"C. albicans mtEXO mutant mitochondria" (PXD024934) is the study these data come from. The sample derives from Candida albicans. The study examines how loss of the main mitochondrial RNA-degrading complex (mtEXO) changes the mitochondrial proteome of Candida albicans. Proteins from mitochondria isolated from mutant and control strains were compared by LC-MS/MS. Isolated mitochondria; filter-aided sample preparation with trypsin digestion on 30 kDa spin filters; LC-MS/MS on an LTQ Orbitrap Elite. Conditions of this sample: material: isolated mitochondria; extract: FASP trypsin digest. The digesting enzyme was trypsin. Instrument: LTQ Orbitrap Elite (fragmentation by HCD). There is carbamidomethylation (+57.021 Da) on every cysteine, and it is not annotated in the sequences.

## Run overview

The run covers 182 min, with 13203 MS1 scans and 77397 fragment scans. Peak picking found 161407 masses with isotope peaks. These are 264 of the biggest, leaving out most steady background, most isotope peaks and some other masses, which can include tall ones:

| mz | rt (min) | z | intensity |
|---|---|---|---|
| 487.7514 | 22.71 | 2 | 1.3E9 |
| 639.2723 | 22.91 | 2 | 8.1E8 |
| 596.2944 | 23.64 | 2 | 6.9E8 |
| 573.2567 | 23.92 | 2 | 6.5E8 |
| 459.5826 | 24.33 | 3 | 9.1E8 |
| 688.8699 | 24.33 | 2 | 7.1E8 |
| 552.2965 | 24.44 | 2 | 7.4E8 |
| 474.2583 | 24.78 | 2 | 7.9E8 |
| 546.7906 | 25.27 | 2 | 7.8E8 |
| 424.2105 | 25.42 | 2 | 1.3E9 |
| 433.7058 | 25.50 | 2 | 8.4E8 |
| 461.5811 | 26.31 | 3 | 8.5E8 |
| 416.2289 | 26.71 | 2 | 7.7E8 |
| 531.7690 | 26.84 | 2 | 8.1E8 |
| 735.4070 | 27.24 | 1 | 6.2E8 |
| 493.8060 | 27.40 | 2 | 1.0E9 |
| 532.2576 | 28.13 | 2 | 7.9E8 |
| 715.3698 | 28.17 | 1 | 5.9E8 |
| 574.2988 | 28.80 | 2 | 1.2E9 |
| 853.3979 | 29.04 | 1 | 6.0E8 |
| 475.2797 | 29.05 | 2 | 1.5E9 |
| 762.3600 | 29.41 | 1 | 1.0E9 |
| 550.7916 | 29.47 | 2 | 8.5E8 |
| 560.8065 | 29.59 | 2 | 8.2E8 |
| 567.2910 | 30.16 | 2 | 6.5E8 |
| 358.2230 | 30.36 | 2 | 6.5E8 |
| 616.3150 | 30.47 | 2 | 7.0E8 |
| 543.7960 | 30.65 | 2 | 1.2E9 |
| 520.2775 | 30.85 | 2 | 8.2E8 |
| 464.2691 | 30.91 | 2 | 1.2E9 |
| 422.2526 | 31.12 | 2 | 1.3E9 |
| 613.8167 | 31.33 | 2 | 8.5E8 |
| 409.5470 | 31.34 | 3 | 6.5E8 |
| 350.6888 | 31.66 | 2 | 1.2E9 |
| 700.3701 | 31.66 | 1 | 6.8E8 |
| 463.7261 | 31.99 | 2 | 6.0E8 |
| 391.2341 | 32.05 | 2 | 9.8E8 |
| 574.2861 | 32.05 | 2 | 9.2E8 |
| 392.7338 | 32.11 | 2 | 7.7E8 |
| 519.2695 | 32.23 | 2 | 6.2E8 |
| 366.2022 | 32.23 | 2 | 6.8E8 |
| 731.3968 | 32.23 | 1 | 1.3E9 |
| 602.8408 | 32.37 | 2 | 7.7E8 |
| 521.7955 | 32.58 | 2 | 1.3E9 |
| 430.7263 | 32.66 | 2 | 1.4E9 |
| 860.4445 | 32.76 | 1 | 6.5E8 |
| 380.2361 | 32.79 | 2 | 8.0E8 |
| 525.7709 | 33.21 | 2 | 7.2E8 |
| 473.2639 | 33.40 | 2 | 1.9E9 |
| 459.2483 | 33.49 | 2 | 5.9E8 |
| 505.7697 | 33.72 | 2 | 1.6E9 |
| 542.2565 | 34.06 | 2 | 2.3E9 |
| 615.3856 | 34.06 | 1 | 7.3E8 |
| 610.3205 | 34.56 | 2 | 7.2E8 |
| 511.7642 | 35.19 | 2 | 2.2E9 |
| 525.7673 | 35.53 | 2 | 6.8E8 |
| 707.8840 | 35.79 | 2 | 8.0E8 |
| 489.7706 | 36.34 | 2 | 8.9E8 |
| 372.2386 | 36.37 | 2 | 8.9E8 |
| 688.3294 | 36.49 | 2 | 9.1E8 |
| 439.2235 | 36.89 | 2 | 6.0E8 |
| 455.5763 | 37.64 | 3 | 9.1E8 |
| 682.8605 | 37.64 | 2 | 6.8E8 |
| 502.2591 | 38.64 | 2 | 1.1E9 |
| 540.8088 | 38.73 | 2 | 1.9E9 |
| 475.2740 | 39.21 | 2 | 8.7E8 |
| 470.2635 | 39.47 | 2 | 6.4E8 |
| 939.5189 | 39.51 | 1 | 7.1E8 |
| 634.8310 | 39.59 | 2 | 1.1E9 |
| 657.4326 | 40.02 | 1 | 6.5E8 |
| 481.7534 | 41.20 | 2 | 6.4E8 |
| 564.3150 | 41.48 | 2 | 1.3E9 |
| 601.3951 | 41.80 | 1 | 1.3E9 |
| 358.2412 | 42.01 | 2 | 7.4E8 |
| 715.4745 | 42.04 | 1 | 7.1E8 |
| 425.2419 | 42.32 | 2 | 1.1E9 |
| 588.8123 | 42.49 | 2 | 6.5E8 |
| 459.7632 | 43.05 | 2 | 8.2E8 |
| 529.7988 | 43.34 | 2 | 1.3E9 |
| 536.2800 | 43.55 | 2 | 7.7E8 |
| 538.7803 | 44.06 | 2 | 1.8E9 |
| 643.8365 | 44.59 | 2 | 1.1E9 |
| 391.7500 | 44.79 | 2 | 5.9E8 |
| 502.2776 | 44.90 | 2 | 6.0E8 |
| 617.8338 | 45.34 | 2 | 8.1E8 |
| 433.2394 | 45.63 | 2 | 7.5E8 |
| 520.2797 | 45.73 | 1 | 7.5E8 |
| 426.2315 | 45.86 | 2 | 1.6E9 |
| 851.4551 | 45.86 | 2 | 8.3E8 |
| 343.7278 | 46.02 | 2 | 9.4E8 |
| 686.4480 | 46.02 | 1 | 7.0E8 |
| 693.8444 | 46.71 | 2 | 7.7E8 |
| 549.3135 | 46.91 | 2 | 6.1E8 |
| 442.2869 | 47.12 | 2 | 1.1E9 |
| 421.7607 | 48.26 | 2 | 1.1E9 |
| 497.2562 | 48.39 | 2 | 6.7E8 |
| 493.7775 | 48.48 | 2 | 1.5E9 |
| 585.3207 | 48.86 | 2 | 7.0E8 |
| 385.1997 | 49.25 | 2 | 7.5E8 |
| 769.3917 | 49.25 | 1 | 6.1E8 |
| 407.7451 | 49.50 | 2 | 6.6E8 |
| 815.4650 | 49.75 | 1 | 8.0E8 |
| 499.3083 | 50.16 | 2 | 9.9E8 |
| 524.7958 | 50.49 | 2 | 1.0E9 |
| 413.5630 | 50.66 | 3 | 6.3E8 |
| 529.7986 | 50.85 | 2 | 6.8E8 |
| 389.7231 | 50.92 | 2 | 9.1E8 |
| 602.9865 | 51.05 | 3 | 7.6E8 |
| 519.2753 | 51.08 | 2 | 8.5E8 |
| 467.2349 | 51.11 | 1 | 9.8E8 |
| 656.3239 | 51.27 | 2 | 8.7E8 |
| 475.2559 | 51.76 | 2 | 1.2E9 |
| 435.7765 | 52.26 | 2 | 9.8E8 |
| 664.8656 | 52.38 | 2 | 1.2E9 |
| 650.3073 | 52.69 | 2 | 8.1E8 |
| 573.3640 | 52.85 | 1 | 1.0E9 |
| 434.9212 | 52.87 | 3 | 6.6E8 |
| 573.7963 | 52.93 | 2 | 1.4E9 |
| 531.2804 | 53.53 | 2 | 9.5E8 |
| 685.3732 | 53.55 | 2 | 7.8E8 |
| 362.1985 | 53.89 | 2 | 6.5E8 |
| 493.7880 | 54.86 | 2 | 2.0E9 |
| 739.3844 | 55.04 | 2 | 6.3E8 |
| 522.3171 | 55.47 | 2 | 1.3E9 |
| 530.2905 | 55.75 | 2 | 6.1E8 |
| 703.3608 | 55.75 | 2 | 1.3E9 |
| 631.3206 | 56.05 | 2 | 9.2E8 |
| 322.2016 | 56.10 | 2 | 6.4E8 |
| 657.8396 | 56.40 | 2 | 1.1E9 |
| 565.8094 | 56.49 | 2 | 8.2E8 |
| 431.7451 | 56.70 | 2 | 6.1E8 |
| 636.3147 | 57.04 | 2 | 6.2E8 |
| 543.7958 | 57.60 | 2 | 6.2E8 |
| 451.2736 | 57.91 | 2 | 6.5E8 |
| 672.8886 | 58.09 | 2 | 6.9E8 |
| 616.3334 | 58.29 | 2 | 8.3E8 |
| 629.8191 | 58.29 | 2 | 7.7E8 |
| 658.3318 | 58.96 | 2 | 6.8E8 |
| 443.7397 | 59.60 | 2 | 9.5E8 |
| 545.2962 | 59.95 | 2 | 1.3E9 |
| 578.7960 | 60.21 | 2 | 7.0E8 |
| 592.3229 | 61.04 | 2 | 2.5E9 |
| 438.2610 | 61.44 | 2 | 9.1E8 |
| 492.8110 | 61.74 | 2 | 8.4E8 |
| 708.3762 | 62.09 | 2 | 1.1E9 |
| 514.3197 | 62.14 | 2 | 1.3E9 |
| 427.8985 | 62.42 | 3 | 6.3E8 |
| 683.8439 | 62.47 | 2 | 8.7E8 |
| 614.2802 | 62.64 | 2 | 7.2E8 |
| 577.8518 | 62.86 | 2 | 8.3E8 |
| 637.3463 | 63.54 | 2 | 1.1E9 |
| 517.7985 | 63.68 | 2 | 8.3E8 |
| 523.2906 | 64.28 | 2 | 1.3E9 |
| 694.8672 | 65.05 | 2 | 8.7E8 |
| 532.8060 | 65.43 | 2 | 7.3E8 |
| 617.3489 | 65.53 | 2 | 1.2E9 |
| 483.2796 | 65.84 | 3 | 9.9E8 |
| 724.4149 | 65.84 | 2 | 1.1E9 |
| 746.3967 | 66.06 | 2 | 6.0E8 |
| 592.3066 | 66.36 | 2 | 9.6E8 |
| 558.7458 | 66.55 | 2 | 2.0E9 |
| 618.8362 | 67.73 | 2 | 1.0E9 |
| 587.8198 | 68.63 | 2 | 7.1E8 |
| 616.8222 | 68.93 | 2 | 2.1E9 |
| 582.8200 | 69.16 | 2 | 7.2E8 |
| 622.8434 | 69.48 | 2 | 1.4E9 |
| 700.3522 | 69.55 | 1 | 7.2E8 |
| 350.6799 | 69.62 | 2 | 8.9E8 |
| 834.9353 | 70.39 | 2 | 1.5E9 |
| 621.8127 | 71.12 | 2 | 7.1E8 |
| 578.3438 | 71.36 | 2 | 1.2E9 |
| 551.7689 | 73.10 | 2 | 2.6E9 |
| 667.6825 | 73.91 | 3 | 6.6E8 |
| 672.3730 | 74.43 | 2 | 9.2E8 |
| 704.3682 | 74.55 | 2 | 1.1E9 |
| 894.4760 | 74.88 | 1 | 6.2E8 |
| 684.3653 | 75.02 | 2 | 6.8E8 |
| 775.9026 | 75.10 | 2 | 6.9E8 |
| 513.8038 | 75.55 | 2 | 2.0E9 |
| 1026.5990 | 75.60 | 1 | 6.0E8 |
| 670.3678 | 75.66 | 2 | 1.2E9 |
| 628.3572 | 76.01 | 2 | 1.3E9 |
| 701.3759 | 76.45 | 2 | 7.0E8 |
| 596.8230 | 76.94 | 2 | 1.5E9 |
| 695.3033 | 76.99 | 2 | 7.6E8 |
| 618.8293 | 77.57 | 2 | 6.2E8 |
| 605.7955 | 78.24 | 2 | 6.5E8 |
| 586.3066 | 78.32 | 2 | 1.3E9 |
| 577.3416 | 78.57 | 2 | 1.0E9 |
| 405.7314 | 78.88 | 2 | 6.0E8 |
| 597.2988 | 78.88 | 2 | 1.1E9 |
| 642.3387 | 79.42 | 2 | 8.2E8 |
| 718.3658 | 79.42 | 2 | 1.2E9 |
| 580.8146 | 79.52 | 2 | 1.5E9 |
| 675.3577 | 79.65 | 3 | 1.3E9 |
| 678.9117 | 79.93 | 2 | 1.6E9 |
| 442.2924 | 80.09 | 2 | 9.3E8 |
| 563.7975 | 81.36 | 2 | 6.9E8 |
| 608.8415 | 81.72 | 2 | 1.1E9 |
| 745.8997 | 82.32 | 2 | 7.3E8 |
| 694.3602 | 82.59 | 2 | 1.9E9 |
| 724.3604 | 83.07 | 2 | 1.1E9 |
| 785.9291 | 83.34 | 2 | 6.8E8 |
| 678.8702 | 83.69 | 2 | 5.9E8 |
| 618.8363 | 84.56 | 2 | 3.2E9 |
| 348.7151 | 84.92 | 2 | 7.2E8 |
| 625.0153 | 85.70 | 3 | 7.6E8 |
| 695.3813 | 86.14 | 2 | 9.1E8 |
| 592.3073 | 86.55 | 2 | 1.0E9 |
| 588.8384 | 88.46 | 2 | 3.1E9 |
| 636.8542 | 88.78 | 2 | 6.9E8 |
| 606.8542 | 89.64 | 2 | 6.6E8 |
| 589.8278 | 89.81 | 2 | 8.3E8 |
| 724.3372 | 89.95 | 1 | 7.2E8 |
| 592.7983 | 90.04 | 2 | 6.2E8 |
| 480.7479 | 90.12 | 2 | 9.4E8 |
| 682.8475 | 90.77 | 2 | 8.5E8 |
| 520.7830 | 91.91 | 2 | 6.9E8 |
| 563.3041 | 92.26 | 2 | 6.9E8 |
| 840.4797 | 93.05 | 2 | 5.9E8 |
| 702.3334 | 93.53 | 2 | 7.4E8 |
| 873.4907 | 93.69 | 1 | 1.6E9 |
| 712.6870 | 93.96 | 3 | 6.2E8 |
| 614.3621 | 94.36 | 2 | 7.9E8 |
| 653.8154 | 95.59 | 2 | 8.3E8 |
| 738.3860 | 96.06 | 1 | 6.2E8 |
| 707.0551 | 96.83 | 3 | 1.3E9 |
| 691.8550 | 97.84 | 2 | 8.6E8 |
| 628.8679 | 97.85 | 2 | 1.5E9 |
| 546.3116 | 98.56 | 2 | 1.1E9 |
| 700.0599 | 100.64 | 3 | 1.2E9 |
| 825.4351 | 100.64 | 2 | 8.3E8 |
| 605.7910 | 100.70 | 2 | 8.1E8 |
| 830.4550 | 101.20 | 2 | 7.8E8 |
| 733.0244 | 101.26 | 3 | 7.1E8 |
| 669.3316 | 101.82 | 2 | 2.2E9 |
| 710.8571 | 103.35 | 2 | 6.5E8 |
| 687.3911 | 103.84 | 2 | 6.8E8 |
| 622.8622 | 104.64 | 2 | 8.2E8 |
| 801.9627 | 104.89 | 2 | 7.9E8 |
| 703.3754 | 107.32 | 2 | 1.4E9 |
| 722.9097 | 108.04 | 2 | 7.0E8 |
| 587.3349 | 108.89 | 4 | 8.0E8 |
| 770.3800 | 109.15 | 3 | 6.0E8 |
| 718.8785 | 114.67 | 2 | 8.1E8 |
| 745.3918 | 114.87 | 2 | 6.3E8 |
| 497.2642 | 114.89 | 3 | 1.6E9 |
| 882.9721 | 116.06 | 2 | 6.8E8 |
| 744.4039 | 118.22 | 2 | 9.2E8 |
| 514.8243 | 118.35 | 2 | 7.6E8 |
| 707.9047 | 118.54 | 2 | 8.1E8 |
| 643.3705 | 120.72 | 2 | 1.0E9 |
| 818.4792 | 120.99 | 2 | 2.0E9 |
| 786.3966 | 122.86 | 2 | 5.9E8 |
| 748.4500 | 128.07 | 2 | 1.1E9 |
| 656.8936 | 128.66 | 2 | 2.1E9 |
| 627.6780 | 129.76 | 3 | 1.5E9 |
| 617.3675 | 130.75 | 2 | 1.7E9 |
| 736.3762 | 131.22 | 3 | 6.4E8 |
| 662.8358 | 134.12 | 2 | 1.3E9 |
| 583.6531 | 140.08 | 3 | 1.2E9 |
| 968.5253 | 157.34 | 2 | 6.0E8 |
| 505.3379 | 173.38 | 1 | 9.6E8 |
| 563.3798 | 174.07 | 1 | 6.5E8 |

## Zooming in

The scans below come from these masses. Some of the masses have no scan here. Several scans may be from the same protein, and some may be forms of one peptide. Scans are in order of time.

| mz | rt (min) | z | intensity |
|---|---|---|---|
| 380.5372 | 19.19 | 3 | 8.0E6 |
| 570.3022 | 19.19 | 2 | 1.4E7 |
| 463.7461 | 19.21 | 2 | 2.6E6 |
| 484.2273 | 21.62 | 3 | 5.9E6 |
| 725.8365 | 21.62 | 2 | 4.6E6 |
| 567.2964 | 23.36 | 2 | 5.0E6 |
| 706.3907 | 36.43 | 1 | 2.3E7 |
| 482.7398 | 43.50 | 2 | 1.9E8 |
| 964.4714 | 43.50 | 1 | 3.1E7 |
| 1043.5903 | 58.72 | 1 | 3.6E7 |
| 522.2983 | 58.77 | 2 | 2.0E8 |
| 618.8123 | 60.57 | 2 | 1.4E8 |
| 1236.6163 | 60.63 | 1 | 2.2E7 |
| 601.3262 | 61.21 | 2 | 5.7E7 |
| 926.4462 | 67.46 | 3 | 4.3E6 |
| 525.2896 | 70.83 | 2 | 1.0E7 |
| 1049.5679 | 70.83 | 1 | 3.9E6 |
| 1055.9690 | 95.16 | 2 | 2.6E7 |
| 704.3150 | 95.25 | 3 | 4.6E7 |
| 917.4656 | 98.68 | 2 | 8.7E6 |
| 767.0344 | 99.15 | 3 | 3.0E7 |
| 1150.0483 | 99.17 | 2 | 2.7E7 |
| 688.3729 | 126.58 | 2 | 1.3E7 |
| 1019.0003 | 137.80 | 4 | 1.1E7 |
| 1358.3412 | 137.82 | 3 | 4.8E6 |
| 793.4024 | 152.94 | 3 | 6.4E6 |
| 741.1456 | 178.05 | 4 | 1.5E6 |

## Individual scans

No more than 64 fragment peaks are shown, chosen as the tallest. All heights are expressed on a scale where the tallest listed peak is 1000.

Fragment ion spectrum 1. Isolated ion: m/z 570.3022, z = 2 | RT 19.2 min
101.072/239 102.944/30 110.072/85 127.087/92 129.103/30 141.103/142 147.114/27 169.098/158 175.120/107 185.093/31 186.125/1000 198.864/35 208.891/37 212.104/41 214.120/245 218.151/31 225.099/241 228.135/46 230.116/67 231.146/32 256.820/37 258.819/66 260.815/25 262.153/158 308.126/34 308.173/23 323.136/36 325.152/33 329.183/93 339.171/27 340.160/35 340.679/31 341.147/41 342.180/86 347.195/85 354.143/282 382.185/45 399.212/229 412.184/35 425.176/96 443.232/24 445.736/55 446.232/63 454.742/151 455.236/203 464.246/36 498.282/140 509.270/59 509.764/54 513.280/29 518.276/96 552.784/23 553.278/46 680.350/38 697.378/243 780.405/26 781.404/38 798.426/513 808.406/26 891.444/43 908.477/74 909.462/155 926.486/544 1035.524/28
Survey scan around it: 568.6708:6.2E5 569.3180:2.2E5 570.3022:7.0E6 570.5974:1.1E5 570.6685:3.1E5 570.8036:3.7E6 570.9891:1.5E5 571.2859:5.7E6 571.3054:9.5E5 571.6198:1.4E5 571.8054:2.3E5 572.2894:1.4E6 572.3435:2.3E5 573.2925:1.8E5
Assigned peaks: 186.125 -> a2, 926.486 -> y8, 798.426 -> y7, 214.120 -> b2, 697.378 -> y6, 225.099 -> internal HS, 101.072 -> immonium Q, 399.212 -> y3, 455.236 -> y8-NH3++, 262.153 -> y2, 909.462 -> y8-NH3, 454.742 -> y8-H2O++, 498.282 -> y4, 175.120 -> y1, 329.183 -> internal VQT, 342.180 -> b3, 110.072 -> immonium H, 908.477 -> y8-H2O, 230.116 -> internal QT, 228.135 -> internal VQ, 553.278 -> b5-H2O, 382.185 -> y3-NH3, 212.104 -> internal QT-H2O, 680.350 -> y6-NH3, 781.404 -> y7-NH3, 325.152 -> b3-NH3, 340.679 -> y6-NH3++, 513.280 -> y9++, 443.232 -> b4, 308.173 -> internal AVH
Ranking:
#1 NVQTQAVHSR (confident)

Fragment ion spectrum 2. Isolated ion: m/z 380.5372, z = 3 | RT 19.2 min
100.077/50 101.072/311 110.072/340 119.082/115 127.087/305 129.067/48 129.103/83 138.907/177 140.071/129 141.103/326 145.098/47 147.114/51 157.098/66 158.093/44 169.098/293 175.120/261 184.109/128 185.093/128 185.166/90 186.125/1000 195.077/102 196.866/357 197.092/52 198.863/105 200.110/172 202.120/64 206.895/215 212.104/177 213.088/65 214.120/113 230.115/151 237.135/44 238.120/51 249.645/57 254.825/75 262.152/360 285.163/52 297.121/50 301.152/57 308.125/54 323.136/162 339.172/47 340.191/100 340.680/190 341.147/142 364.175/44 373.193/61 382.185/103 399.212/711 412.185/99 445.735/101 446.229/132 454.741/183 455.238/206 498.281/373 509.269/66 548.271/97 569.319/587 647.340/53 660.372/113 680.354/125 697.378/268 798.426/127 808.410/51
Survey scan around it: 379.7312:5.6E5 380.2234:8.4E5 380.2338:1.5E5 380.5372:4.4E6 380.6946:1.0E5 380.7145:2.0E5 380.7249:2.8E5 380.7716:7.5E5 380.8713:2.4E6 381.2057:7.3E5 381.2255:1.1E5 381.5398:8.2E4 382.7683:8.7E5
Same neutral mass as scan 1, in a different charge state and at about the same time. Shared peaks include that scan's b2, y1, y2, y3, y4, y6 and y7.
Assigned peaks: 186.125 -> a2, 399.212 -> y3, 569.319 -> y5, 498.281 -> y4, 262.152 -> y2, 110.072 -> immonium H, 101.072 -> immonium Q, 697.378 -> y6, 175.120 -> y1, 455.238 -> y8-H2O++ 13C, 340.680 -> y6-NH3++, 454.741 -> y8-H2O++, 212.104 -> internal QT-H2O, 200.110 -> y3++, 230.115 -> internal QT, 798.426 -> y7, 680.354 -> y6-NH3, 214.120 -> b2, 382.185 -> y3-NH3, 340.191 -> y6-H2O++, 202.120 -> internal QT-CO, 249.645 -> y4++, 301.152 -> internal TQA, 285.163 -> y5++, 197.092 -> b2-NH3, 237.135 -> internal VH, 158.093 -> y1-NH3
Ranking:
#1 NVQTQAVHSR (confident)

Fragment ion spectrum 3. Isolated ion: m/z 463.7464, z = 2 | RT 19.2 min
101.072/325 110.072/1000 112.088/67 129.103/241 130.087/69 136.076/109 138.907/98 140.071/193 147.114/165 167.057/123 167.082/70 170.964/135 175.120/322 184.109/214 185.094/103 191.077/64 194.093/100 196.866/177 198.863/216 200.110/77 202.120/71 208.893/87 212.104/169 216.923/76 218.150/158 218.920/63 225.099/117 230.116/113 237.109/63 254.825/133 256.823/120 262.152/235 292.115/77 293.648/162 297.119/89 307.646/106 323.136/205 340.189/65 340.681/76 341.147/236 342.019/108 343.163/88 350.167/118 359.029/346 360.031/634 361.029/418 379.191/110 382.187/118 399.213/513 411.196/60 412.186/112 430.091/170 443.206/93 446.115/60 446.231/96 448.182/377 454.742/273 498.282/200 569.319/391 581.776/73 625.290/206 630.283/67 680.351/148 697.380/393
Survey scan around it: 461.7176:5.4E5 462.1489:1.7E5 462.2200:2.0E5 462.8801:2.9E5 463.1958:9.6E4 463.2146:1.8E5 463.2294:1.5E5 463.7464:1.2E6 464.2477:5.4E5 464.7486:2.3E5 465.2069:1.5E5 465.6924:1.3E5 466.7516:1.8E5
Compared with scan 2, the neutral mass is about 213.11 Da lighter. The two peak together, so the shorter may have broken off the longer in the ion source. The peaks in common include that scan's y1, y2, y3, y4, y5 and y6.
Assigned peaks: 110.072 -> immonium H, 399.213 -> y3, 697.380 -> y6, 569.319 -> y5, 101.072 -> a1, 175.120 -> y1, 454.742 -> p-H2O++, 341.147 -> b3-NH3, 262.152 -> y2, 498.282 -> y4, 212.104 -> b2-H2O, 680.351 -> y6-NH3, 382.187 -> y3-NH3, 225.099 -> internal HS, 230.116 -> b2, 412.186 -> b4-NH3, 340.681 -> y6-NH3++, 202.120 -> a2, 112.088 -> immonium R-NH3, 340.189 -> y6-H2O++
Ranking:
#1 QTQAVHSR (confident)

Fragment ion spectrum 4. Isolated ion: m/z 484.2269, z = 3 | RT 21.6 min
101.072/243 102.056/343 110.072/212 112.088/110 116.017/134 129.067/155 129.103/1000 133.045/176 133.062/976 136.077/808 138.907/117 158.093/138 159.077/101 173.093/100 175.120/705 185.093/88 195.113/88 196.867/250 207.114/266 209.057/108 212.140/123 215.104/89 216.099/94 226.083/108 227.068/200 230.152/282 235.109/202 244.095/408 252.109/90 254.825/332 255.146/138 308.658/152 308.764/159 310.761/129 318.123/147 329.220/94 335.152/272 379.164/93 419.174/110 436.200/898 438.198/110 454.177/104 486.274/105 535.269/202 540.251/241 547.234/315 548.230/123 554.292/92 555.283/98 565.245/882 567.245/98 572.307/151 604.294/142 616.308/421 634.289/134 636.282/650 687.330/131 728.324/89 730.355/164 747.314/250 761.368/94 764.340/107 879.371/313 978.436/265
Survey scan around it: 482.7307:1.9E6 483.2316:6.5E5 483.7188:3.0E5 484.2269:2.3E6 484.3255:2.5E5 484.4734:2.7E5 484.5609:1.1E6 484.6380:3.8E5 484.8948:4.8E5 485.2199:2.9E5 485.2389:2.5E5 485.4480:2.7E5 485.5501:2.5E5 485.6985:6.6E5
Assigned peaks: 436.200 -> y3, 565.245 -> y4, 175.120 -> y1, 636.282 -> y5, 244.095 -> b2, 102.056 -> immonium E, 547.234 -> y4-H2O, 879.371 -> y7, 230.152 -> internal TK, 335.152 -> y2, 978.436 -> y8, 747.314 -> y6-NH3, 101.072 -> immonium Q, 227.068 -> b2-NH3, 133.045 -> immonium C(cam), 572.307 -> b5, 318.123 -> y2-NH3, 604.294 -> y10++, 158.093 -> y1-NH3, 687.330 -> b6, 212.140 -> internal TK-H2O, 112.088 -> immonium R-NH3, 419.174 -> y3-NH3, 226.083 -> b2-H2O, 764.340 -> y6, 555.283 -> b5-NH3, 216.099 -> a2, 329.220 -> internal TKV, 554.292 -> b5-H2O, 215.104 -> internal VD
Ranking:
#1 DQTKVDQAETCR (confident)

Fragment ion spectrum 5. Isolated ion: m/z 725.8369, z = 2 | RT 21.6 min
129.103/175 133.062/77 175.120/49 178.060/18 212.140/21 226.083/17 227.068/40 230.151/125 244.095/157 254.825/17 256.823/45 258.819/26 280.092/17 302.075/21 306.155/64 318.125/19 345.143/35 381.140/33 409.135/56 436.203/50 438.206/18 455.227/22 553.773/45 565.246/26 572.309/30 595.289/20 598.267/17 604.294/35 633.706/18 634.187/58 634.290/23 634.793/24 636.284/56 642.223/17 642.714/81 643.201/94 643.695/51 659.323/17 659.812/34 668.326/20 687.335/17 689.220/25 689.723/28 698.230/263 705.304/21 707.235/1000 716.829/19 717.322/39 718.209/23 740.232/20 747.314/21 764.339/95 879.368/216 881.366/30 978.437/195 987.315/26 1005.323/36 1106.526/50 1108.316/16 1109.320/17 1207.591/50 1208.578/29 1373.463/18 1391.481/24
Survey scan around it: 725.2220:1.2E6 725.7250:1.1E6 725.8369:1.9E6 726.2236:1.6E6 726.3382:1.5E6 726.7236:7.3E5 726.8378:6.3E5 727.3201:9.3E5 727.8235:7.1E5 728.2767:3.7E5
Same neutral mass as scan 4, in a different charge state and at about the same time. Recurring here: that scan's y1, y3, y4, y5, y6, y7, y8 and y10++.
Assigned peaks: 879.368 -> y7, 978.437 -> y8, 244.095 -> b2, 764.339 -> y6, 636.284 -> y5, 1106.526 -> y9, 1207.591 -> y10, 436.203 -> y3, 175.120 -> y1, 553.773 -> y9++, 227.068 -> b2-NH3, 717.322 -> p-NH3++, 604.294 -> y10++, 345.143 -> b3, 659.812 -> y11-NH3++, 572.309 -> b5, 565.246 -> y4, 455.227 -> b4-H2O, 747.314 -> y6-NH3, 668.326 -> y11++, 595.289 -> y10-H2O++, 716.829 -> p-H2O++, 318.125 -> y2-NH3, 659.323 -> y11-H2O++, 226.083 -> b2-H2O, 687.335 -> b6
Ranking:
#1 DQTKVDQAETCR (confident)

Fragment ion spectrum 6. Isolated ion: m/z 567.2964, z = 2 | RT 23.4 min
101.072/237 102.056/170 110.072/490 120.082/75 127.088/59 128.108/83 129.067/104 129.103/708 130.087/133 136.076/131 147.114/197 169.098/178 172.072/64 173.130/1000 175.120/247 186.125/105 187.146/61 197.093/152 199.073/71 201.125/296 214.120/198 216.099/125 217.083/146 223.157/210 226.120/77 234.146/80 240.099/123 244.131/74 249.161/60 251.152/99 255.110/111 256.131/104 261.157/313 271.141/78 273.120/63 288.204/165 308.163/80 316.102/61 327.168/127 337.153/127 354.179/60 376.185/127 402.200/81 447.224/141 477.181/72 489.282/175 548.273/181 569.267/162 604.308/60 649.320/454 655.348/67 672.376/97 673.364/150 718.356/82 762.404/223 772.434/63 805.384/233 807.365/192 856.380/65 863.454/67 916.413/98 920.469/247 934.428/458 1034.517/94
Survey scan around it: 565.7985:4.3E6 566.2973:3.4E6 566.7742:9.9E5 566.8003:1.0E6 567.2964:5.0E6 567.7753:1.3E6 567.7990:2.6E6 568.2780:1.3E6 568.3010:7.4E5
Assigned peaks: 129.103 -> y1-H2O, 649.320 -> y6, 261.157 -> y2, 920.469 -> y9, 762.404 -> y7, 214.120 -> b2, 147.114 -> y1, 548.273 -> y5, 197.093 -> b2-NH3, 447.224 -> y4, 130.087 -> y1-NH3, 376.185 -> y3, 255.110 -> internal NGT-H2O, 186.125 -> a2, 1034.517 -> y10, 271.141 -> b3, 244.131 -> y2-NH3, 863.454 -> y8, 273.120 -> internal NGT, 354.179 -> b4-H2O
Ranking:
#1 VNGTITTADNK (confident)

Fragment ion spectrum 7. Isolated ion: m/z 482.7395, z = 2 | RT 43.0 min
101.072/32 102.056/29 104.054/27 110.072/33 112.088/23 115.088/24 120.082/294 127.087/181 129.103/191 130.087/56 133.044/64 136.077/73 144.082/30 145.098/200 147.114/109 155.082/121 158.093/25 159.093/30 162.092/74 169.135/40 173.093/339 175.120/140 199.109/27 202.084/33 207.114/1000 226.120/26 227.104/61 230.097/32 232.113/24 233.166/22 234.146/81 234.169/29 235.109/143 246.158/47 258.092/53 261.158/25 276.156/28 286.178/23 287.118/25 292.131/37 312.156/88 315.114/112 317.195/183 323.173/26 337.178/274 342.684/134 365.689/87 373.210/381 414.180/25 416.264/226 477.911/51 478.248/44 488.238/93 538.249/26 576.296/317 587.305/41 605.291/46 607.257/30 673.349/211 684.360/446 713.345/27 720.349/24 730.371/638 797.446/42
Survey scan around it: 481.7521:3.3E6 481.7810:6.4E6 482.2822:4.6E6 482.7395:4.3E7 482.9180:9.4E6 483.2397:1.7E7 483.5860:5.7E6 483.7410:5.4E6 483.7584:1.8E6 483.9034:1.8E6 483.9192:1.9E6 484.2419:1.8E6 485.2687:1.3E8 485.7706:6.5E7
Assigned peaks: 207.114 -> a2, 730.371 -> y7, 576.296 -> y5, 120.082 -> immonium F, 337.178 -> y6++, 416.264 -> y4, 673.349 -> y6, 317.195 -> y3, 127.087 -> internal GP-CO, 235.109 -> b2, 175.120 -> y1, 155.082 -> internal GP, 315.114 -> internal GPC, 365.689 -> y7++, 133.044 -> immonium C(cam), 258.092 -> internal PC, 246.158 -> y2, 292.131 -> b3, 230.097 -> internal PC-CO, 713.345 -> y7-NH3, 158.093 -> y1-NH3, 414.180 -> internal GPCV, 112.088 -> immonium R-NH3
Ranking:
#1 SFGPCVAAR (confident)

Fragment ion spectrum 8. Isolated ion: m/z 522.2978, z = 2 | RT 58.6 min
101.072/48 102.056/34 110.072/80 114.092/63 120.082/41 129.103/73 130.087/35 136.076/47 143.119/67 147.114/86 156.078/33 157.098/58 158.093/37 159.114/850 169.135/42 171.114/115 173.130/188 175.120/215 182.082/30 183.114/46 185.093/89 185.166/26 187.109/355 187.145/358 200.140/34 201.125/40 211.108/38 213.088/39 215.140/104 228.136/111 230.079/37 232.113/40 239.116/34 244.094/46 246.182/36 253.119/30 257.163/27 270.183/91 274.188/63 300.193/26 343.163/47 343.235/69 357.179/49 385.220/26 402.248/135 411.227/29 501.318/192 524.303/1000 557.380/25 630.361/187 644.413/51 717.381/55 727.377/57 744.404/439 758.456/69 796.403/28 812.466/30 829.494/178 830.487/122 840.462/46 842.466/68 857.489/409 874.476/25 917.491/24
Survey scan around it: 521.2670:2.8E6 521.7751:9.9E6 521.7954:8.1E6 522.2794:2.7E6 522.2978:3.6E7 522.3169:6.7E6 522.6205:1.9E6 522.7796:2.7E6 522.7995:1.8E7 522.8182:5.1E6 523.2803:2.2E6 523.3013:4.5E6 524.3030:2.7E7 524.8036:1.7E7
Assigned peaks: 159.114 -> a2, 744.404 -> y6, 857.489 -> y7, 187.109 -> b2, 175.120 -> y1, 501.318 -> y4, 630.361 -> y5, 402.248 -> y3, 228.136 -> internal LN, 274.188 -> y2, 727.377 -> y6-NH3, 357.179 -> internal LNE, 101.072 -> immonium Q, 343.163 -> internal NEV, 840.462 -> y7-NH3, 244.094 -> internal NE, 158.093 -> y1-NH3, 102.056 -> immonium E, 200.140 -> internal LN-CO, 257.163 -> y2-NH3, 300.193 -> b3, 385.220 -> y3-NH3
Ranking:
#1 SVLNEVQVR (confident)
Likely interfering peptide: TLANSALVVR, charge 2, m/z 522.32; its peaks: 215.140 -> b2, 557.380 -> y5, 644.413 -> y6, 758.456 -> y7, 829.494 -> y8

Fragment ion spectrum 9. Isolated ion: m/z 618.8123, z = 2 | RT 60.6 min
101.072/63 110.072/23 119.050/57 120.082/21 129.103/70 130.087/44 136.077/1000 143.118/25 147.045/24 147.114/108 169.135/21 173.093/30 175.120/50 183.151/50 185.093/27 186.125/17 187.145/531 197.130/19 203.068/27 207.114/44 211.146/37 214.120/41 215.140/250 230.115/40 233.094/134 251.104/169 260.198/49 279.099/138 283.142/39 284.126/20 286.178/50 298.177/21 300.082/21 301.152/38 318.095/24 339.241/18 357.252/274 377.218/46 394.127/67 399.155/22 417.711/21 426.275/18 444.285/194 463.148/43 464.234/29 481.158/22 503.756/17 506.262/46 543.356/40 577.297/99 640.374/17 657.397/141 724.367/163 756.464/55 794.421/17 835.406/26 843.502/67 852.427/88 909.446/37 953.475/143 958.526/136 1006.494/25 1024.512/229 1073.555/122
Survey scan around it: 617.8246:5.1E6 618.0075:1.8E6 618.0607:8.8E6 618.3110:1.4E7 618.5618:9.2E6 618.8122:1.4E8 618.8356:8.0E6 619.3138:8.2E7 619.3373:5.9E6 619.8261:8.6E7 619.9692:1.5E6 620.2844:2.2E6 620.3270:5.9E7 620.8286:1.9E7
Assigned peaks: 136.077 -> immonium Y, 357.252 -> y3, 444.285 -> y4, 251.104 -> a2, 657.397 -> y6, 279.099 -> b2, 958.526 -> y9, 1073.555 -> y10, 147.114 -> y1, 129.103 -> y1-H2O, 394.127 -> b3, 843.502 -> y8, 756.464 -> y7, 183.151 -> internal PL-CO, 260.198 -> y2, 130.087 -> y1-NH3, 463.148 -> b4-H2O, 214.120 -> internal VN, 543.356 -> y5, 283.142 -> internal SVN-H2O, 301.152 -> internal SVN, 211.146 -> internal PL, 203.068 -> internal DS, 185.093 -> internal SP, 318.095 -> internal DDS, 481.158 -> b4, 300.082 -> internal DDS-H2O, 298.177 -> internal SPL, 339.241 -> y3-H2O, 426.275 -> y4-H2O, 640.374 -> y6-NH3, 186.125 -> internal VN-CO
Ranking:
#1 YDDSVNVSPLK (confident)

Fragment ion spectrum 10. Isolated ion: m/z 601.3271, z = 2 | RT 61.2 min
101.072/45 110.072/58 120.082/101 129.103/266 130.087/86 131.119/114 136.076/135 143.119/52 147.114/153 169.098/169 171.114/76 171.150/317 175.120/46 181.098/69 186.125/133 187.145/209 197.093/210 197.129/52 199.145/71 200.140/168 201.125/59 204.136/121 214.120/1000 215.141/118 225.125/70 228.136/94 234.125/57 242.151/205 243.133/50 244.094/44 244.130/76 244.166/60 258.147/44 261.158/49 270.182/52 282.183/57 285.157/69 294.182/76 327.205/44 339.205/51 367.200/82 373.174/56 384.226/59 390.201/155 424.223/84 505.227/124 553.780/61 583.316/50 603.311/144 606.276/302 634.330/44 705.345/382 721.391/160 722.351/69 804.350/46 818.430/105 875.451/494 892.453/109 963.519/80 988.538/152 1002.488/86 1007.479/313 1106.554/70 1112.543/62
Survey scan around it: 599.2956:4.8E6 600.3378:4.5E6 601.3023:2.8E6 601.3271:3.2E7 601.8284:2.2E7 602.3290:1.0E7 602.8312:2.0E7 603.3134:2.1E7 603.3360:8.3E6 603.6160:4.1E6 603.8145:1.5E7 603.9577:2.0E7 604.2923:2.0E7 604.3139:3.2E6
Assigned peaks: 214.120 -> b2, 875.451 -> y8, 705.345 -> y6, 606.276 -> y5, 129.103 -> y1-H2O, 197.093 -> b2-NH3, 200.140 -> internal NI-CO, 390.201 -> y3, 147.114 -> y1, 988.538 -> y9, 186.125 -> a2, 505.227 -> y4, 818.430 -> y7, 228.136 -> internal NI, 130.087 -> y1-NH3, 367.200 -> b4-NH3, 171.114 -> internal IG, 285.157 -> internal NIG, 201.125 -> internal VT, 384.226 -> b4, 373.174 -> y3-NH3, 143.119 -> internal IG-CO, 270.182 -> internal GIV, 258.147 -> y2-H2O, 244.094 -> internal NE, 327.205 -> b3
Ranking:
#1 VNIGIVTDNEK (confident)

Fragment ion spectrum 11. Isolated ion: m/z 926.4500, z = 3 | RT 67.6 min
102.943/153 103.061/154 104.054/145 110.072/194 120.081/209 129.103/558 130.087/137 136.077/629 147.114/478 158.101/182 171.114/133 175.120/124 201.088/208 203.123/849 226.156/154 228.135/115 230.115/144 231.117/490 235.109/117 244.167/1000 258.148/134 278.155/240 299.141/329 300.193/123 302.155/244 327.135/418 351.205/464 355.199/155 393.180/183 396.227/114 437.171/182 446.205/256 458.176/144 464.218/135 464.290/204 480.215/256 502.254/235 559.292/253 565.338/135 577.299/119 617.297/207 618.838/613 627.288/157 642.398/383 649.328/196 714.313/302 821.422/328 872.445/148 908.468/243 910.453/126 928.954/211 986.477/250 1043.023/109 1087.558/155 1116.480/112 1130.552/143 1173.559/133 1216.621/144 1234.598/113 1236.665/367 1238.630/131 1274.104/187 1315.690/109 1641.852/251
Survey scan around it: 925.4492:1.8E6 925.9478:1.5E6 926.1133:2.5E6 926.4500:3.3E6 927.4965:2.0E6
Assigned peaks: 244.167 -> y2, 203.123 -> a2, 136.077 -> immonium Y, 129.103 -> y1-H2O, 231.117 -> b2, 147.114 -> y1, 821.422 -> y14++, 1641.852 -> y14, 986.477 -> y17++, 302.155 -> b3, 928.954 -> y16++, 355.199 -> y3-H2O, 226.156 -> y2-H2O, 104.054 -> immonium M, 1216.621 -> y10, 130.087 -> y1-NH3, 1173.559 -> y21++, 1043.023 -> y18++, 1315.690 -> y11
Ranking:
#1 MVAESSSIDNTPNDVEAQRPVYEPK at M+1 (fairly confident)

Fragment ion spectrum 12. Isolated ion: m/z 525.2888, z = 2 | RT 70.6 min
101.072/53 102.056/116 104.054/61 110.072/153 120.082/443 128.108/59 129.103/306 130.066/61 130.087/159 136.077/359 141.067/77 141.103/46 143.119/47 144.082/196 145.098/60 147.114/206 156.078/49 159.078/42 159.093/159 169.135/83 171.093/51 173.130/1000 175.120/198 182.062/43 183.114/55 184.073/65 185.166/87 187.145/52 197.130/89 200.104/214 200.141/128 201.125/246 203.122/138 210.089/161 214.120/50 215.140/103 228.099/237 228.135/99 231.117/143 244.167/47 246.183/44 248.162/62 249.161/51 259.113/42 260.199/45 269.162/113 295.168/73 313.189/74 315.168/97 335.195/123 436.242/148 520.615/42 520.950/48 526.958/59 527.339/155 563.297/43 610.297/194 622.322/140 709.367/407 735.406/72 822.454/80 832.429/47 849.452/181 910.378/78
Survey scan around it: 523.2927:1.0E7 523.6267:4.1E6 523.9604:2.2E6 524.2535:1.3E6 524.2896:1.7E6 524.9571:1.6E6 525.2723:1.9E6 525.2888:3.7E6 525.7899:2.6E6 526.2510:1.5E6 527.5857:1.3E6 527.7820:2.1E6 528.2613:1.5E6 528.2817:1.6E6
Assigned peaks: 173.130 -> a2, 129.103 -> y1-H2O, 201.125 -> b2, 147.114 -> y1, 849.452 -> y7, 130.087 -> y1-NH3, 159.093 -> immonium W, 436.242 -> y4, 622.322 -> y5, 335.195 -> y3, 315.168 -> b3, 735.406 -> y6, 248.162 -> y2, 183.114 -> b2-H2O, 832.429 -> y7-NH3
Ranking:
#1 SINLWTSTK (confident)

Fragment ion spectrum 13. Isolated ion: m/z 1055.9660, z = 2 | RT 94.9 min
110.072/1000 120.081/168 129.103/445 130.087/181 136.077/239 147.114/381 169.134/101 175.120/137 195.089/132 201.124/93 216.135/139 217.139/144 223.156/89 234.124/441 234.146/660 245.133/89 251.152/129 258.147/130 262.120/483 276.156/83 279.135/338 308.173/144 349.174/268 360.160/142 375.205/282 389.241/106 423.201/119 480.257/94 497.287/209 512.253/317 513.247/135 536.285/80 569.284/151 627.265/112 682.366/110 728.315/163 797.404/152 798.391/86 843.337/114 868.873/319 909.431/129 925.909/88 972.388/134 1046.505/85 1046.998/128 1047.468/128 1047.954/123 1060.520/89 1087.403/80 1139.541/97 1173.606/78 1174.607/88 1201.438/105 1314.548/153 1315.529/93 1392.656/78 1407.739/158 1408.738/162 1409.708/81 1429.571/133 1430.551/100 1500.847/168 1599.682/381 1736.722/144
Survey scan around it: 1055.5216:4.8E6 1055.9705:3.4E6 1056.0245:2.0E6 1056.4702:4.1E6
Assigned peaks: 110.072 -> immonium H, 234.146 -> y2, 262.120 -> b2, 129.103 -> y1-H2O, 234.124 -> a2, 147.114 -> y1, 1599.682 -> b14, 868.873 -> y15++, 375.205 -> b3, 349.174 -> y3, 136.077 -> immonium Y, 130.087 -> y1-NH3, 120.081 -> immonium F, 728.315 -> y6, 1314.548 -> y11, 797.404 -> b7, 569.284 -> b5, 1736.722 -> y15, 308.173 -> internal LHG, 216.135 -> y2-H2O, 972.388 -> y8, 1429.571 -> y12, 195.089 -> internal HG, 251.152 -> internal LH, 1047.468 -> p-NH3++, 423.201 -> internal HGLD, 843.337 -> y7, 627.265 -> y5, 682.366 -> b6, 1201.438 -> y10, 1139.541 -> b10, 223.156 -> internal LH-CO, 1087.403 -> y9
Ranking:
#1 NFLHGLDLNDEDTDYDSK (confident)

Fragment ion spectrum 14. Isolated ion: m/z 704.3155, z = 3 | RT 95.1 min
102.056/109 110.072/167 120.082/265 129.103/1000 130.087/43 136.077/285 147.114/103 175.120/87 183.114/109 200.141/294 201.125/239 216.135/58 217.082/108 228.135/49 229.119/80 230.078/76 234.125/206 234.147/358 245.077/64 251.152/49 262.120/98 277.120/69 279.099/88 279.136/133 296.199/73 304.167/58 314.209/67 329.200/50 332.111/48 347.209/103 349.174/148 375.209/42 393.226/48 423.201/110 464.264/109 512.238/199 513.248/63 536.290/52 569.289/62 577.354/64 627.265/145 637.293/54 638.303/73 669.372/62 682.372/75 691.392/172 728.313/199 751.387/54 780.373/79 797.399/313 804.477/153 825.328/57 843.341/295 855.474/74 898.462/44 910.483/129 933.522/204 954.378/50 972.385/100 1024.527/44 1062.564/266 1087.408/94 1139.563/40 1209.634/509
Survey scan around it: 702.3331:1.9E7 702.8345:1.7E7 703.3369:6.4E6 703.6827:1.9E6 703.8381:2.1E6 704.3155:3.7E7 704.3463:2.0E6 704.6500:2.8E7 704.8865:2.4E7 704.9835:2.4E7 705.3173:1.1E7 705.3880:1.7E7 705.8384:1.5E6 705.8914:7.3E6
The same neutral mass as scan 13, in a different charge state and at about the same time. Shared peaks include scan 13's y1, y2, y3, y5, y6, y7, y8 and y9.
Assigned peaks: 129.103 -> y1-H2O, 234.147 -> y2, 797.399 -> b7, 843.341 -> y7, 136.077 -> immonium Y, 120.082 -> immonium F, 201.125 -> internal LD-CO, 234.125 -> a2, 512.238 -> y4, 728.313 -> y6, 110.072 -> immonium H, 349.174 -> y3, 627.265 -> y5, 910.483 -> b8, 423.201 -> internal HGLD, 102.056 -> immonium E, 217.082 -> internal DT, 347.209 -> a3, 147.114 -> y1, 972.385 -> y8, 262.120 -> b2, 1087.408 -> y9, 279.099 -> internal DY, 229.119 -> internal LD, 780.373 -> b7-NH3, 230.078 -> internal ND, 682.372 -> b6, 245.077 -> internal DE, 569.289 -> b5, 216.135 -> y2-H2O, 825.328 -> y7-H2O, 954.378 -> y8-H2O, 251.152 -> internal LH, 228.135 -> internal LN, 332.111 -> internal DTD, 1024.527 -> b9, 130.087 -> y1-NH3, 375.209 -> b3, 1139.563 -> b10
Ranking:
#1 NFLHGLDLNDEDTDYDSK (confident)
Likely interfering peptide: AKFEELNIAAFR, charge 2, m/z 704.89; its peaks: 175.120 -> y1, 200.141 -> b2, 393.226 -> y3, 464.264 -> y4, 691.392 -> y6, 804.477 -> y7, 933.522 -> y8, 1062.564 -> y9, 1209.634 -> y10

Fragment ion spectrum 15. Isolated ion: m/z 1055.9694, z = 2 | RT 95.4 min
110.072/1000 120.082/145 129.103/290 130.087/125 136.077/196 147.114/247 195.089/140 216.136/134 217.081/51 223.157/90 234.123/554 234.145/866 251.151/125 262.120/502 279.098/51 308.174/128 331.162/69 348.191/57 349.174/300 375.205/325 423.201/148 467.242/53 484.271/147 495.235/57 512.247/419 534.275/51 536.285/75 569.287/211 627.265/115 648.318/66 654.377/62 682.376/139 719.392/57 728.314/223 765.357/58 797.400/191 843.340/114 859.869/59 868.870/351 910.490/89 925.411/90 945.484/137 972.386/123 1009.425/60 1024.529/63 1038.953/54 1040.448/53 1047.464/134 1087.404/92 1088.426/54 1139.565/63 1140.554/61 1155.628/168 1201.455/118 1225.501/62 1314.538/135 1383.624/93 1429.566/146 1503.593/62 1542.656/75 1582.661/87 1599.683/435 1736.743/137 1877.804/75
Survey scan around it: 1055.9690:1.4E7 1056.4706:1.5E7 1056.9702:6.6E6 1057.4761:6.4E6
The same neutral mass as scan 14, at another charge and at about the same time. Shared peaks include that scan's y1, y2, y3, y5, y6, y7, y8 and y9.
Assigned peaks: 110.072 -> immonium H, 234.145 -> y2, 234.123 -> a2, 262.120 -> b2, 1599.683 -> b14, 868.870 -> y15++, 375.205 -> b3, 349.174 -> y3, 129.103 -> y1-H2O, 147.114 -> y1, 728.314 -> y6, 569.287 -> b5, 136.077 -> immonium Y, 797.400 -> b7, 423.201 -> internal HGLD, 1429.566 -> y12, 120.082 -> immonium F, 195.089 -> internal HG, 682.376 -> b6, 1736.743 -> y15, 1314.538 -> y11, 216.136 -> y2-H2O, 1047.464 -> p-NH3++, 308.174 -> internal LHG, 251.151 -> internal LH, 130.087 -> y1-NH3, 972.386 -> y8, 1201.455 -> y10, 627.265 -> y5, 843.340 -> y7, 1383.624 -> b12, 1087.404 -> y9, 223.157 -> internal LH-CO, 925.411 -> y16++, 910.490 -> b8, 1582.661 -> b14-NH3, 1542.656 -> y13, 1877.804 -> b16, 331.162 -> y3-H2O, 1139.565 -> b10, 1024.529 -> b9, 654.377 -> a6, 859.869 -> y15-H2O++, 495.235 -> b4-NH3, 279.098 -> internal DY, 217.081 -> internal DT
Ranking:
#1 NFLHGLDLNDEDTDYDSK (confident)

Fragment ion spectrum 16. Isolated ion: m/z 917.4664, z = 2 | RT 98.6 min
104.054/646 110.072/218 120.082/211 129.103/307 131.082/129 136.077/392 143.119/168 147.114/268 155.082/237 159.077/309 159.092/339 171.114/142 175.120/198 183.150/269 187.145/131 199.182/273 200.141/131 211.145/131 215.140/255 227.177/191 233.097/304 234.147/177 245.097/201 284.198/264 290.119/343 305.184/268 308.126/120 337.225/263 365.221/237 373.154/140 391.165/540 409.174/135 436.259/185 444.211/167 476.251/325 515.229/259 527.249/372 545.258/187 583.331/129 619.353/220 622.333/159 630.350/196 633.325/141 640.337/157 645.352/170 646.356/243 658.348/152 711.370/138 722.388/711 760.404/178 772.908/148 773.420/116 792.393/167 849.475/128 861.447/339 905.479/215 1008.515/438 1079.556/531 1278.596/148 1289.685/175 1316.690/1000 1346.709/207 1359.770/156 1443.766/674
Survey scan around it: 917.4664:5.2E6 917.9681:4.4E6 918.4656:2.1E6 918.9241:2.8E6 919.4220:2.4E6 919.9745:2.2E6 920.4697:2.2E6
Assigned peaks: 722.388 -> y16++, 1443.766 -> y16, 104.054 -> immonium M, 391.165 -> b4, 1079.556 -> y12, 1008.515 -> y11, 290.119 -> b3, 861.447 -> y10, 476.251 -> y6, 159.077 -> b2, 129.103 -> y1-H2O, 233.097 -> internal MT, 183.150 -> internal PI-CO, 147.114 -> y1, 305.184 -> y3, 646.356 -> y8, 155.082 -> internal PG, 365.221 -> internal PGPI, 120.082 -> immonium F, 1346.709 -> y15, 436.259 -> internal PGPIA, 760.404 -> y9, 234.147 -> y2, 1289.685 -> y14, 645.352 -> y14++, 143.119 -> internal GL-CO, 772.908 -> y17++, 171.114 -> internal GL, 373.154 -> b4-H2O, 211.145 -> internal PI, 583.331 -> internal PGPIAF, 131.082 -> a2
Ranking:
#1 SAMTPGPIAFTNGLGGGASK (confident)

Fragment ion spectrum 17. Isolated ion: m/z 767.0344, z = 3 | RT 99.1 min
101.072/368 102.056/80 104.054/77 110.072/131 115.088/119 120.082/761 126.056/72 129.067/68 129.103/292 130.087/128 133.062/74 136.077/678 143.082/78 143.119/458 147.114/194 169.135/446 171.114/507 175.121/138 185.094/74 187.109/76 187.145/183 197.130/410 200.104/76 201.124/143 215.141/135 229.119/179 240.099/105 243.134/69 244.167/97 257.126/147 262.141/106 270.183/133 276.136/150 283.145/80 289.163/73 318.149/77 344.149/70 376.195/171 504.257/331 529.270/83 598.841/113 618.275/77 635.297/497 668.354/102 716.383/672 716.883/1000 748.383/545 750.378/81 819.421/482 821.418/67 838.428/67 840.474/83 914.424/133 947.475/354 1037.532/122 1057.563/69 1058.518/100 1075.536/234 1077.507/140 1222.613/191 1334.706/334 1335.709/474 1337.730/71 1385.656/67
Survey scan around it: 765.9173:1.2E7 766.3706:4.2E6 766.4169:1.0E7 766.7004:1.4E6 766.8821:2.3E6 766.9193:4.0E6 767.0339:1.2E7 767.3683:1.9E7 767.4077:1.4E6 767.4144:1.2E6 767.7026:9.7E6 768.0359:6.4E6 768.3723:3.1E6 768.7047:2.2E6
Assigned peaks: 120.082 -> immonium F, 136.077 -> immonium Y, 748.383 -> y6, 171.114 -> b2, 635.297 -> y5, 819.421 -> y7, 143.119 -> a2, 101.072 -> immonium Q, 947.475 -> y8, 504.257 -> y4, 1075.536 -> y9, 1222.613 -> y10, 229.119 -> internal VE, 376.195 -> y3, 276.136 -> internal FQ, 257.126 -> internal QQ, 201.124 -> internal VE-CO, 1077.507 -> b10, 175.121 -> y1, 914.424 -> b9, 270.183 -> b3, 1058.518 -> y9-NH3, 529.270 -> y9-H2O++, 102.056 -> immonium E, 318.149 -> y5++, 104.054 -> immonium M, 618.275 -> y5-NH3, 200.104 -> internal QA, 289.163 -> y2, 344.149 -> internal VED, 1385.656 -> y11
Ranking:
#1 AVVEDGSQQYFQQALMQSNR (confident)

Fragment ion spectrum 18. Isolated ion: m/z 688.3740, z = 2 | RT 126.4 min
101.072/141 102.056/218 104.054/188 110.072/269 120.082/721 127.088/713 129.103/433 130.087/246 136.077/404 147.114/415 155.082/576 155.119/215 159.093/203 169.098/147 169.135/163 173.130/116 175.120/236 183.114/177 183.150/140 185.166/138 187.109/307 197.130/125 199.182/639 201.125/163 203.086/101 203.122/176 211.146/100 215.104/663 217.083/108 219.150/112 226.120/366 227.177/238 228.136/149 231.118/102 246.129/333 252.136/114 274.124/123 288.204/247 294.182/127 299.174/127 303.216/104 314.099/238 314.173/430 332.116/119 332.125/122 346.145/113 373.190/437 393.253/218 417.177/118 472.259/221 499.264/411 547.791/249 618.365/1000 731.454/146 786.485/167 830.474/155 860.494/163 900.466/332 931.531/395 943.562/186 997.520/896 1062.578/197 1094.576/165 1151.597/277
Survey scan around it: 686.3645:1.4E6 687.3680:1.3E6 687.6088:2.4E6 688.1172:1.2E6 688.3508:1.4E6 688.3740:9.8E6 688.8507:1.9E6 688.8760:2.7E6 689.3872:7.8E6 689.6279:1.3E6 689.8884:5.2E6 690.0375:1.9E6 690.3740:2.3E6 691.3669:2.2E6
Assigned peaks: 618.365 -> y5, 120.082 -> immonium F, 215.104 -> b2, 373.190 -> internal PQF, 129.103 -> y1-H2O, 314.173 -> b3, 147.114 -> y1, 931.531 -> y8, 187.109 -> a2, 130.087 -> y1-NH3, 472.259 -> internal PQFV, 102.056 -> immonium E, 393.253 -> y3, 1062.578 -> y9, 104.054 -> immonium M, 860.494 -> y7, 731.454 -> y6, 101.072 -> immonium Q, 346.145 -> internal DVM
Ranking:
#1 VDVMAEIPQFVK (confident)

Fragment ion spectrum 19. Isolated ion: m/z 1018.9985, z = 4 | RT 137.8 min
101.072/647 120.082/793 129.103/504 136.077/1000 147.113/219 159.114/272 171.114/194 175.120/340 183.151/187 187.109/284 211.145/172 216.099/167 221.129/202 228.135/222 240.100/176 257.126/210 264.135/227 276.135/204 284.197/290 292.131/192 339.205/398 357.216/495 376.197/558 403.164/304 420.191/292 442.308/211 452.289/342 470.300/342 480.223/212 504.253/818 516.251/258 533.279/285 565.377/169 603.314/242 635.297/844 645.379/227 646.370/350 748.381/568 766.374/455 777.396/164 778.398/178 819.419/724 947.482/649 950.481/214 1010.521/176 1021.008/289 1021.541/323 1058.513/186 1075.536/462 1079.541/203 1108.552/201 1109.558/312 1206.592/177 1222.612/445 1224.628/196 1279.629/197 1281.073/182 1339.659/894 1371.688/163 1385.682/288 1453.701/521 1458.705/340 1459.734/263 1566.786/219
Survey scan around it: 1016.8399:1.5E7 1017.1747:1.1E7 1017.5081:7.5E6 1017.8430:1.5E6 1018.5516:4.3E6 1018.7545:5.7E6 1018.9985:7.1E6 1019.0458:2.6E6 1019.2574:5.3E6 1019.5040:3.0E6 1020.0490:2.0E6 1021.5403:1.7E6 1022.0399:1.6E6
Assigned peaks: 136.077 -> immonium Y, 635.297 -> y5, 504.253 -> y4, 120.082 -> immonium F, 819.419 -> y7, 947.482 -> y8, 101.072 -> a1, 748.381 -> y6, 376.197 -> y3, 1075.536 -> y9, 766.374 -> b13++, 1222.612 -> y10, 646.370 -> b5, 175.120 -> y1, 1021.541 -> b18++, 403.164 -> b3-NH3, 420.191 -> b3, 1385.682 -> y11, 533.279 -> b4, 516.251 -> b4-NH3, 264.135 -> a2, 257.126 -> internal QQ, 276.135 -> internal FQ, 1279.629 -> b23++, 171.114 -> internal AV, 292.131 -> b2, 1058.513 -> y9-NH3, 1206.592 -> b22-H2O++, 216.099 -> internal SQ
Ranking:
#1 QYQIIKPDATDEEIKAVVEDGSQQ[+0.9840]YFQQALMQSNR at M+1 (doubtful)
#2 QYQIIKPDATDEEIKAVVEDGSQQYFQQALMQSNR at M+2 (doubtful)
#3 QYQIIKPDATDEEIKAVVEDGSQ[+0.9840]QYFQQALMQSNR at M+1 (doubtful)

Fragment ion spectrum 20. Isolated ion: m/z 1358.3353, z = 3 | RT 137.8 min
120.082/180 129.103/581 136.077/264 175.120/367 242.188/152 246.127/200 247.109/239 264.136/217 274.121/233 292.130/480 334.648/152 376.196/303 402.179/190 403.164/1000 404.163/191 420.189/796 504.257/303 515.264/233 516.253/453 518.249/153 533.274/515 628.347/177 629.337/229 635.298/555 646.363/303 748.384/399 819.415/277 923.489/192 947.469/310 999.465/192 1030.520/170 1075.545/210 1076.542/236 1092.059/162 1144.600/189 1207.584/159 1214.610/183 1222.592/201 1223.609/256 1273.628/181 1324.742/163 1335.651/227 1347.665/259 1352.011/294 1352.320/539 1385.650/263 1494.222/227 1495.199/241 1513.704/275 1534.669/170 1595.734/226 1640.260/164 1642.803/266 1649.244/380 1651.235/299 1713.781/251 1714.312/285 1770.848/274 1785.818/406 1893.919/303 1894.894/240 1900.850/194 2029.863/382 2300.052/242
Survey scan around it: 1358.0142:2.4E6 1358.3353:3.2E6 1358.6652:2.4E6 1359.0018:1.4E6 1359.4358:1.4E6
Assigned peaks: 403.164 -> b3-NH3, 420.189 -> b3, 635.298 -> y5, 533.274 -> b4, 292.130 -> b2, 516.253 -> b4-NH3, 1785.818 -> y15, 748.384 -> y6, 2029.863 -> y17, 1649.244 -> y29++, 175.120 -> y1, 947.469 -> y8, 504.257 -> y4, 376.196 -> y3, 646.363 -> b5, 1352.011 -> p-NH3+++, 819.415 -> y7, 1513.704 -> y12, 136.077 -> immonium Y, 1385.650 -> y11, 1076.542 -> y9 13C, 274.121 -> b2-H2O, 515.264 -> b4-H2O, 629.337 -> b5-NH3, 264.136 -> a2, 1075.545 -> y9, 1222.592 -> y10, 1900.850 -> y16, 402.179 -> b3-H2O, 1273.628 -> b11, 120.082 -> immonium F, 628.347 -> b5-H2O, 1640.260 -> y29-H2O++, 242.188 -> internal IK
Ranking:
#1 QYQIIKPDATDEEIKAVVEDGSQQYFQQALMQSNR at M+2 (fairly confident)
#2 QYQIIKPDATDEEIKAVVEDGSQ[+0.9840]QYFQQALMQSNR at M+1 (doubtful)

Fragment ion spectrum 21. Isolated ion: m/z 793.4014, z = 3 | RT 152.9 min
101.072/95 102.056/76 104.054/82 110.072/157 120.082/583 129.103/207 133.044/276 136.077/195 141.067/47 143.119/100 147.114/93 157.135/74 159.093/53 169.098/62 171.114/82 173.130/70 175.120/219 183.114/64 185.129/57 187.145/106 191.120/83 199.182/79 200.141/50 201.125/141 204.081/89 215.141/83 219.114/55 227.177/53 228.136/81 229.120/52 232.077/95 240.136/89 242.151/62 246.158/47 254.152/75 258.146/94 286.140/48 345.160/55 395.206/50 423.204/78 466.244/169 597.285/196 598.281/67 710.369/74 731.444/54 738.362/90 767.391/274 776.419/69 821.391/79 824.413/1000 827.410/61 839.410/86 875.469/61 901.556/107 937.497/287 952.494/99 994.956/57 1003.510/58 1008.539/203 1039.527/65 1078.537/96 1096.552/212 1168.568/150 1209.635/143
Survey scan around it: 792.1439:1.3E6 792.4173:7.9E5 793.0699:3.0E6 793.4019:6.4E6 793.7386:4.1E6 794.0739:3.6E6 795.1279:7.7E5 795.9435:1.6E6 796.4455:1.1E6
Assigned peaks: no assignments
Ranking: unknown

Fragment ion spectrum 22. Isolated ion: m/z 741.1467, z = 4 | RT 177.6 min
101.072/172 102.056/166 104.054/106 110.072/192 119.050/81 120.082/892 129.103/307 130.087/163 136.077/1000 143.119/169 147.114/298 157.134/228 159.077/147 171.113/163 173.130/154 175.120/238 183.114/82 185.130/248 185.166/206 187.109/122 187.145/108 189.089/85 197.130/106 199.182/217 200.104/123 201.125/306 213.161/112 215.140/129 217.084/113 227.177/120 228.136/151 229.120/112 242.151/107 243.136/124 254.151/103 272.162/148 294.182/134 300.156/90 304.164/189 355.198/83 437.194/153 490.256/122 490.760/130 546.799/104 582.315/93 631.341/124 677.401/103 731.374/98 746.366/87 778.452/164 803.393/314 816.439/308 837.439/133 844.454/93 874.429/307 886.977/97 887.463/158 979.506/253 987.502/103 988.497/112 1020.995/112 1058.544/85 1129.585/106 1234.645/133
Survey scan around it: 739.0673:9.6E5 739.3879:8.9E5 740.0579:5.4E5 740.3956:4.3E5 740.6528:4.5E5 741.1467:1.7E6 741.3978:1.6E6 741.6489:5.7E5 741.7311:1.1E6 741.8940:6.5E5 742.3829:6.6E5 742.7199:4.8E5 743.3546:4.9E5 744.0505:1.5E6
Assigned peaks: no assignments
Ranking: no confident match

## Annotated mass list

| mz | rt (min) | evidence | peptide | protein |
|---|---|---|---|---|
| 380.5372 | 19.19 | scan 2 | NVQTQAVHSR | SSO2 |
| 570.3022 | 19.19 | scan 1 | NVQTQAVHSR | SSO2 |
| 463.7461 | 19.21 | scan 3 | QTQAVHSR | SSO2 |
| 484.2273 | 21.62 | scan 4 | DQTKVDQAETCR | SSO2 |
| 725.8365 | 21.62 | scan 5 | DQTKVDQAETCR | SSO2 |
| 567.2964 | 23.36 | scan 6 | VNGTITTADNK | SVF1 |
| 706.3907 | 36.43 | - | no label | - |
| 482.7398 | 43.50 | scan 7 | SFGPCVAAR | AQY1 |
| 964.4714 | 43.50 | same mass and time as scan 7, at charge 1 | SFGPCVAAR | AQY1 |
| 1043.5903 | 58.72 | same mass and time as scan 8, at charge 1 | SVLNEVQVR | SSO2 |
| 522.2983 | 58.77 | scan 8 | SVLNEVQVR | SSO2 |
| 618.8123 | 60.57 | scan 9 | YDDSVNVSPLK | AQY1 |
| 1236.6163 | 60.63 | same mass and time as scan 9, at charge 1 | YDDSVNVSPLK | AQY1 |
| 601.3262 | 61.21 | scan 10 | VNIGIVTDNEK | SVF1 |
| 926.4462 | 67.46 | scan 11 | MVAESSSIDNTPNDVEAQRPVYEPK at M+1 | AQY1 |
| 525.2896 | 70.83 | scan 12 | SINLWTSTK | SVF1 |
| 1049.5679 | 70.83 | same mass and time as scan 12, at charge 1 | SINLWTSTK | SVF1 |
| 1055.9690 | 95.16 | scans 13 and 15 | NFLHGLDLNDEDTDYDSK | SSO2 |
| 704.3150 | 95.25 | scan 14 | NFLHGLDLNDEDTDYDSK | SSO2 |
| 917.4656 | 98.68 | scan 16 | SAMTPGPIAFTNGLGGGASK | AQY1 |
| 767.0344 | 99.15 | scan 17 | AVVEDGSQQYFQQALMQSNR | SSO2 |
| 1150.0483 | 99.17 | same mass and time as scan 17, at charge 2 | AVVEDGSQQYFQQALMQSNR | SSO2 |
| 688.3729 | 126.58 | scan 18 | VDVMAEIPQFVK | SVF1 |
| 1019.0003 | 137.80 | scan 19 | QYQIIKPDATDEEIKAVVEDGSQQ[+0.9840]YFQQALMQSNR at M+1 (uncertain) | SSO2 |
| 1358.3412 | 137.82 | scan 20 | QYQIIKPDATDEEIKAVVEDGSQQYFQQALMQSNR at M+2 | SSO2 |
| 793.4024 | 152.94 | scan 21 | no label | - |
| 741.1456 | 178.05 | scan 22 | no label | - |

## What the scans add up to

- Scans 1, 2, 3, 4, 5, 8, 13, 14, 15, 17, 19 and 20: 7 peptides of Protein transport protein SSO2 (SSO2, Q59YF0). These scans cover residues 66-83, 105-126, 154-188 and 194-202 of its 295 residues.
- Scans 6, 10, 12 and 18: 4 peptides of Ceramide-binding protein SVF1 (SVF1, Q5ABA2). These scans cover residues 104-112, 192-202, 257-267 and 324-335 of its 382 residues.
- Scans 7, 9, 11 and 16: 4 peptides of Aqy1p (AQY1, Q5A1Z4). These scans cover residues 1-36, 143-162 and 222-230 of its 273 residues.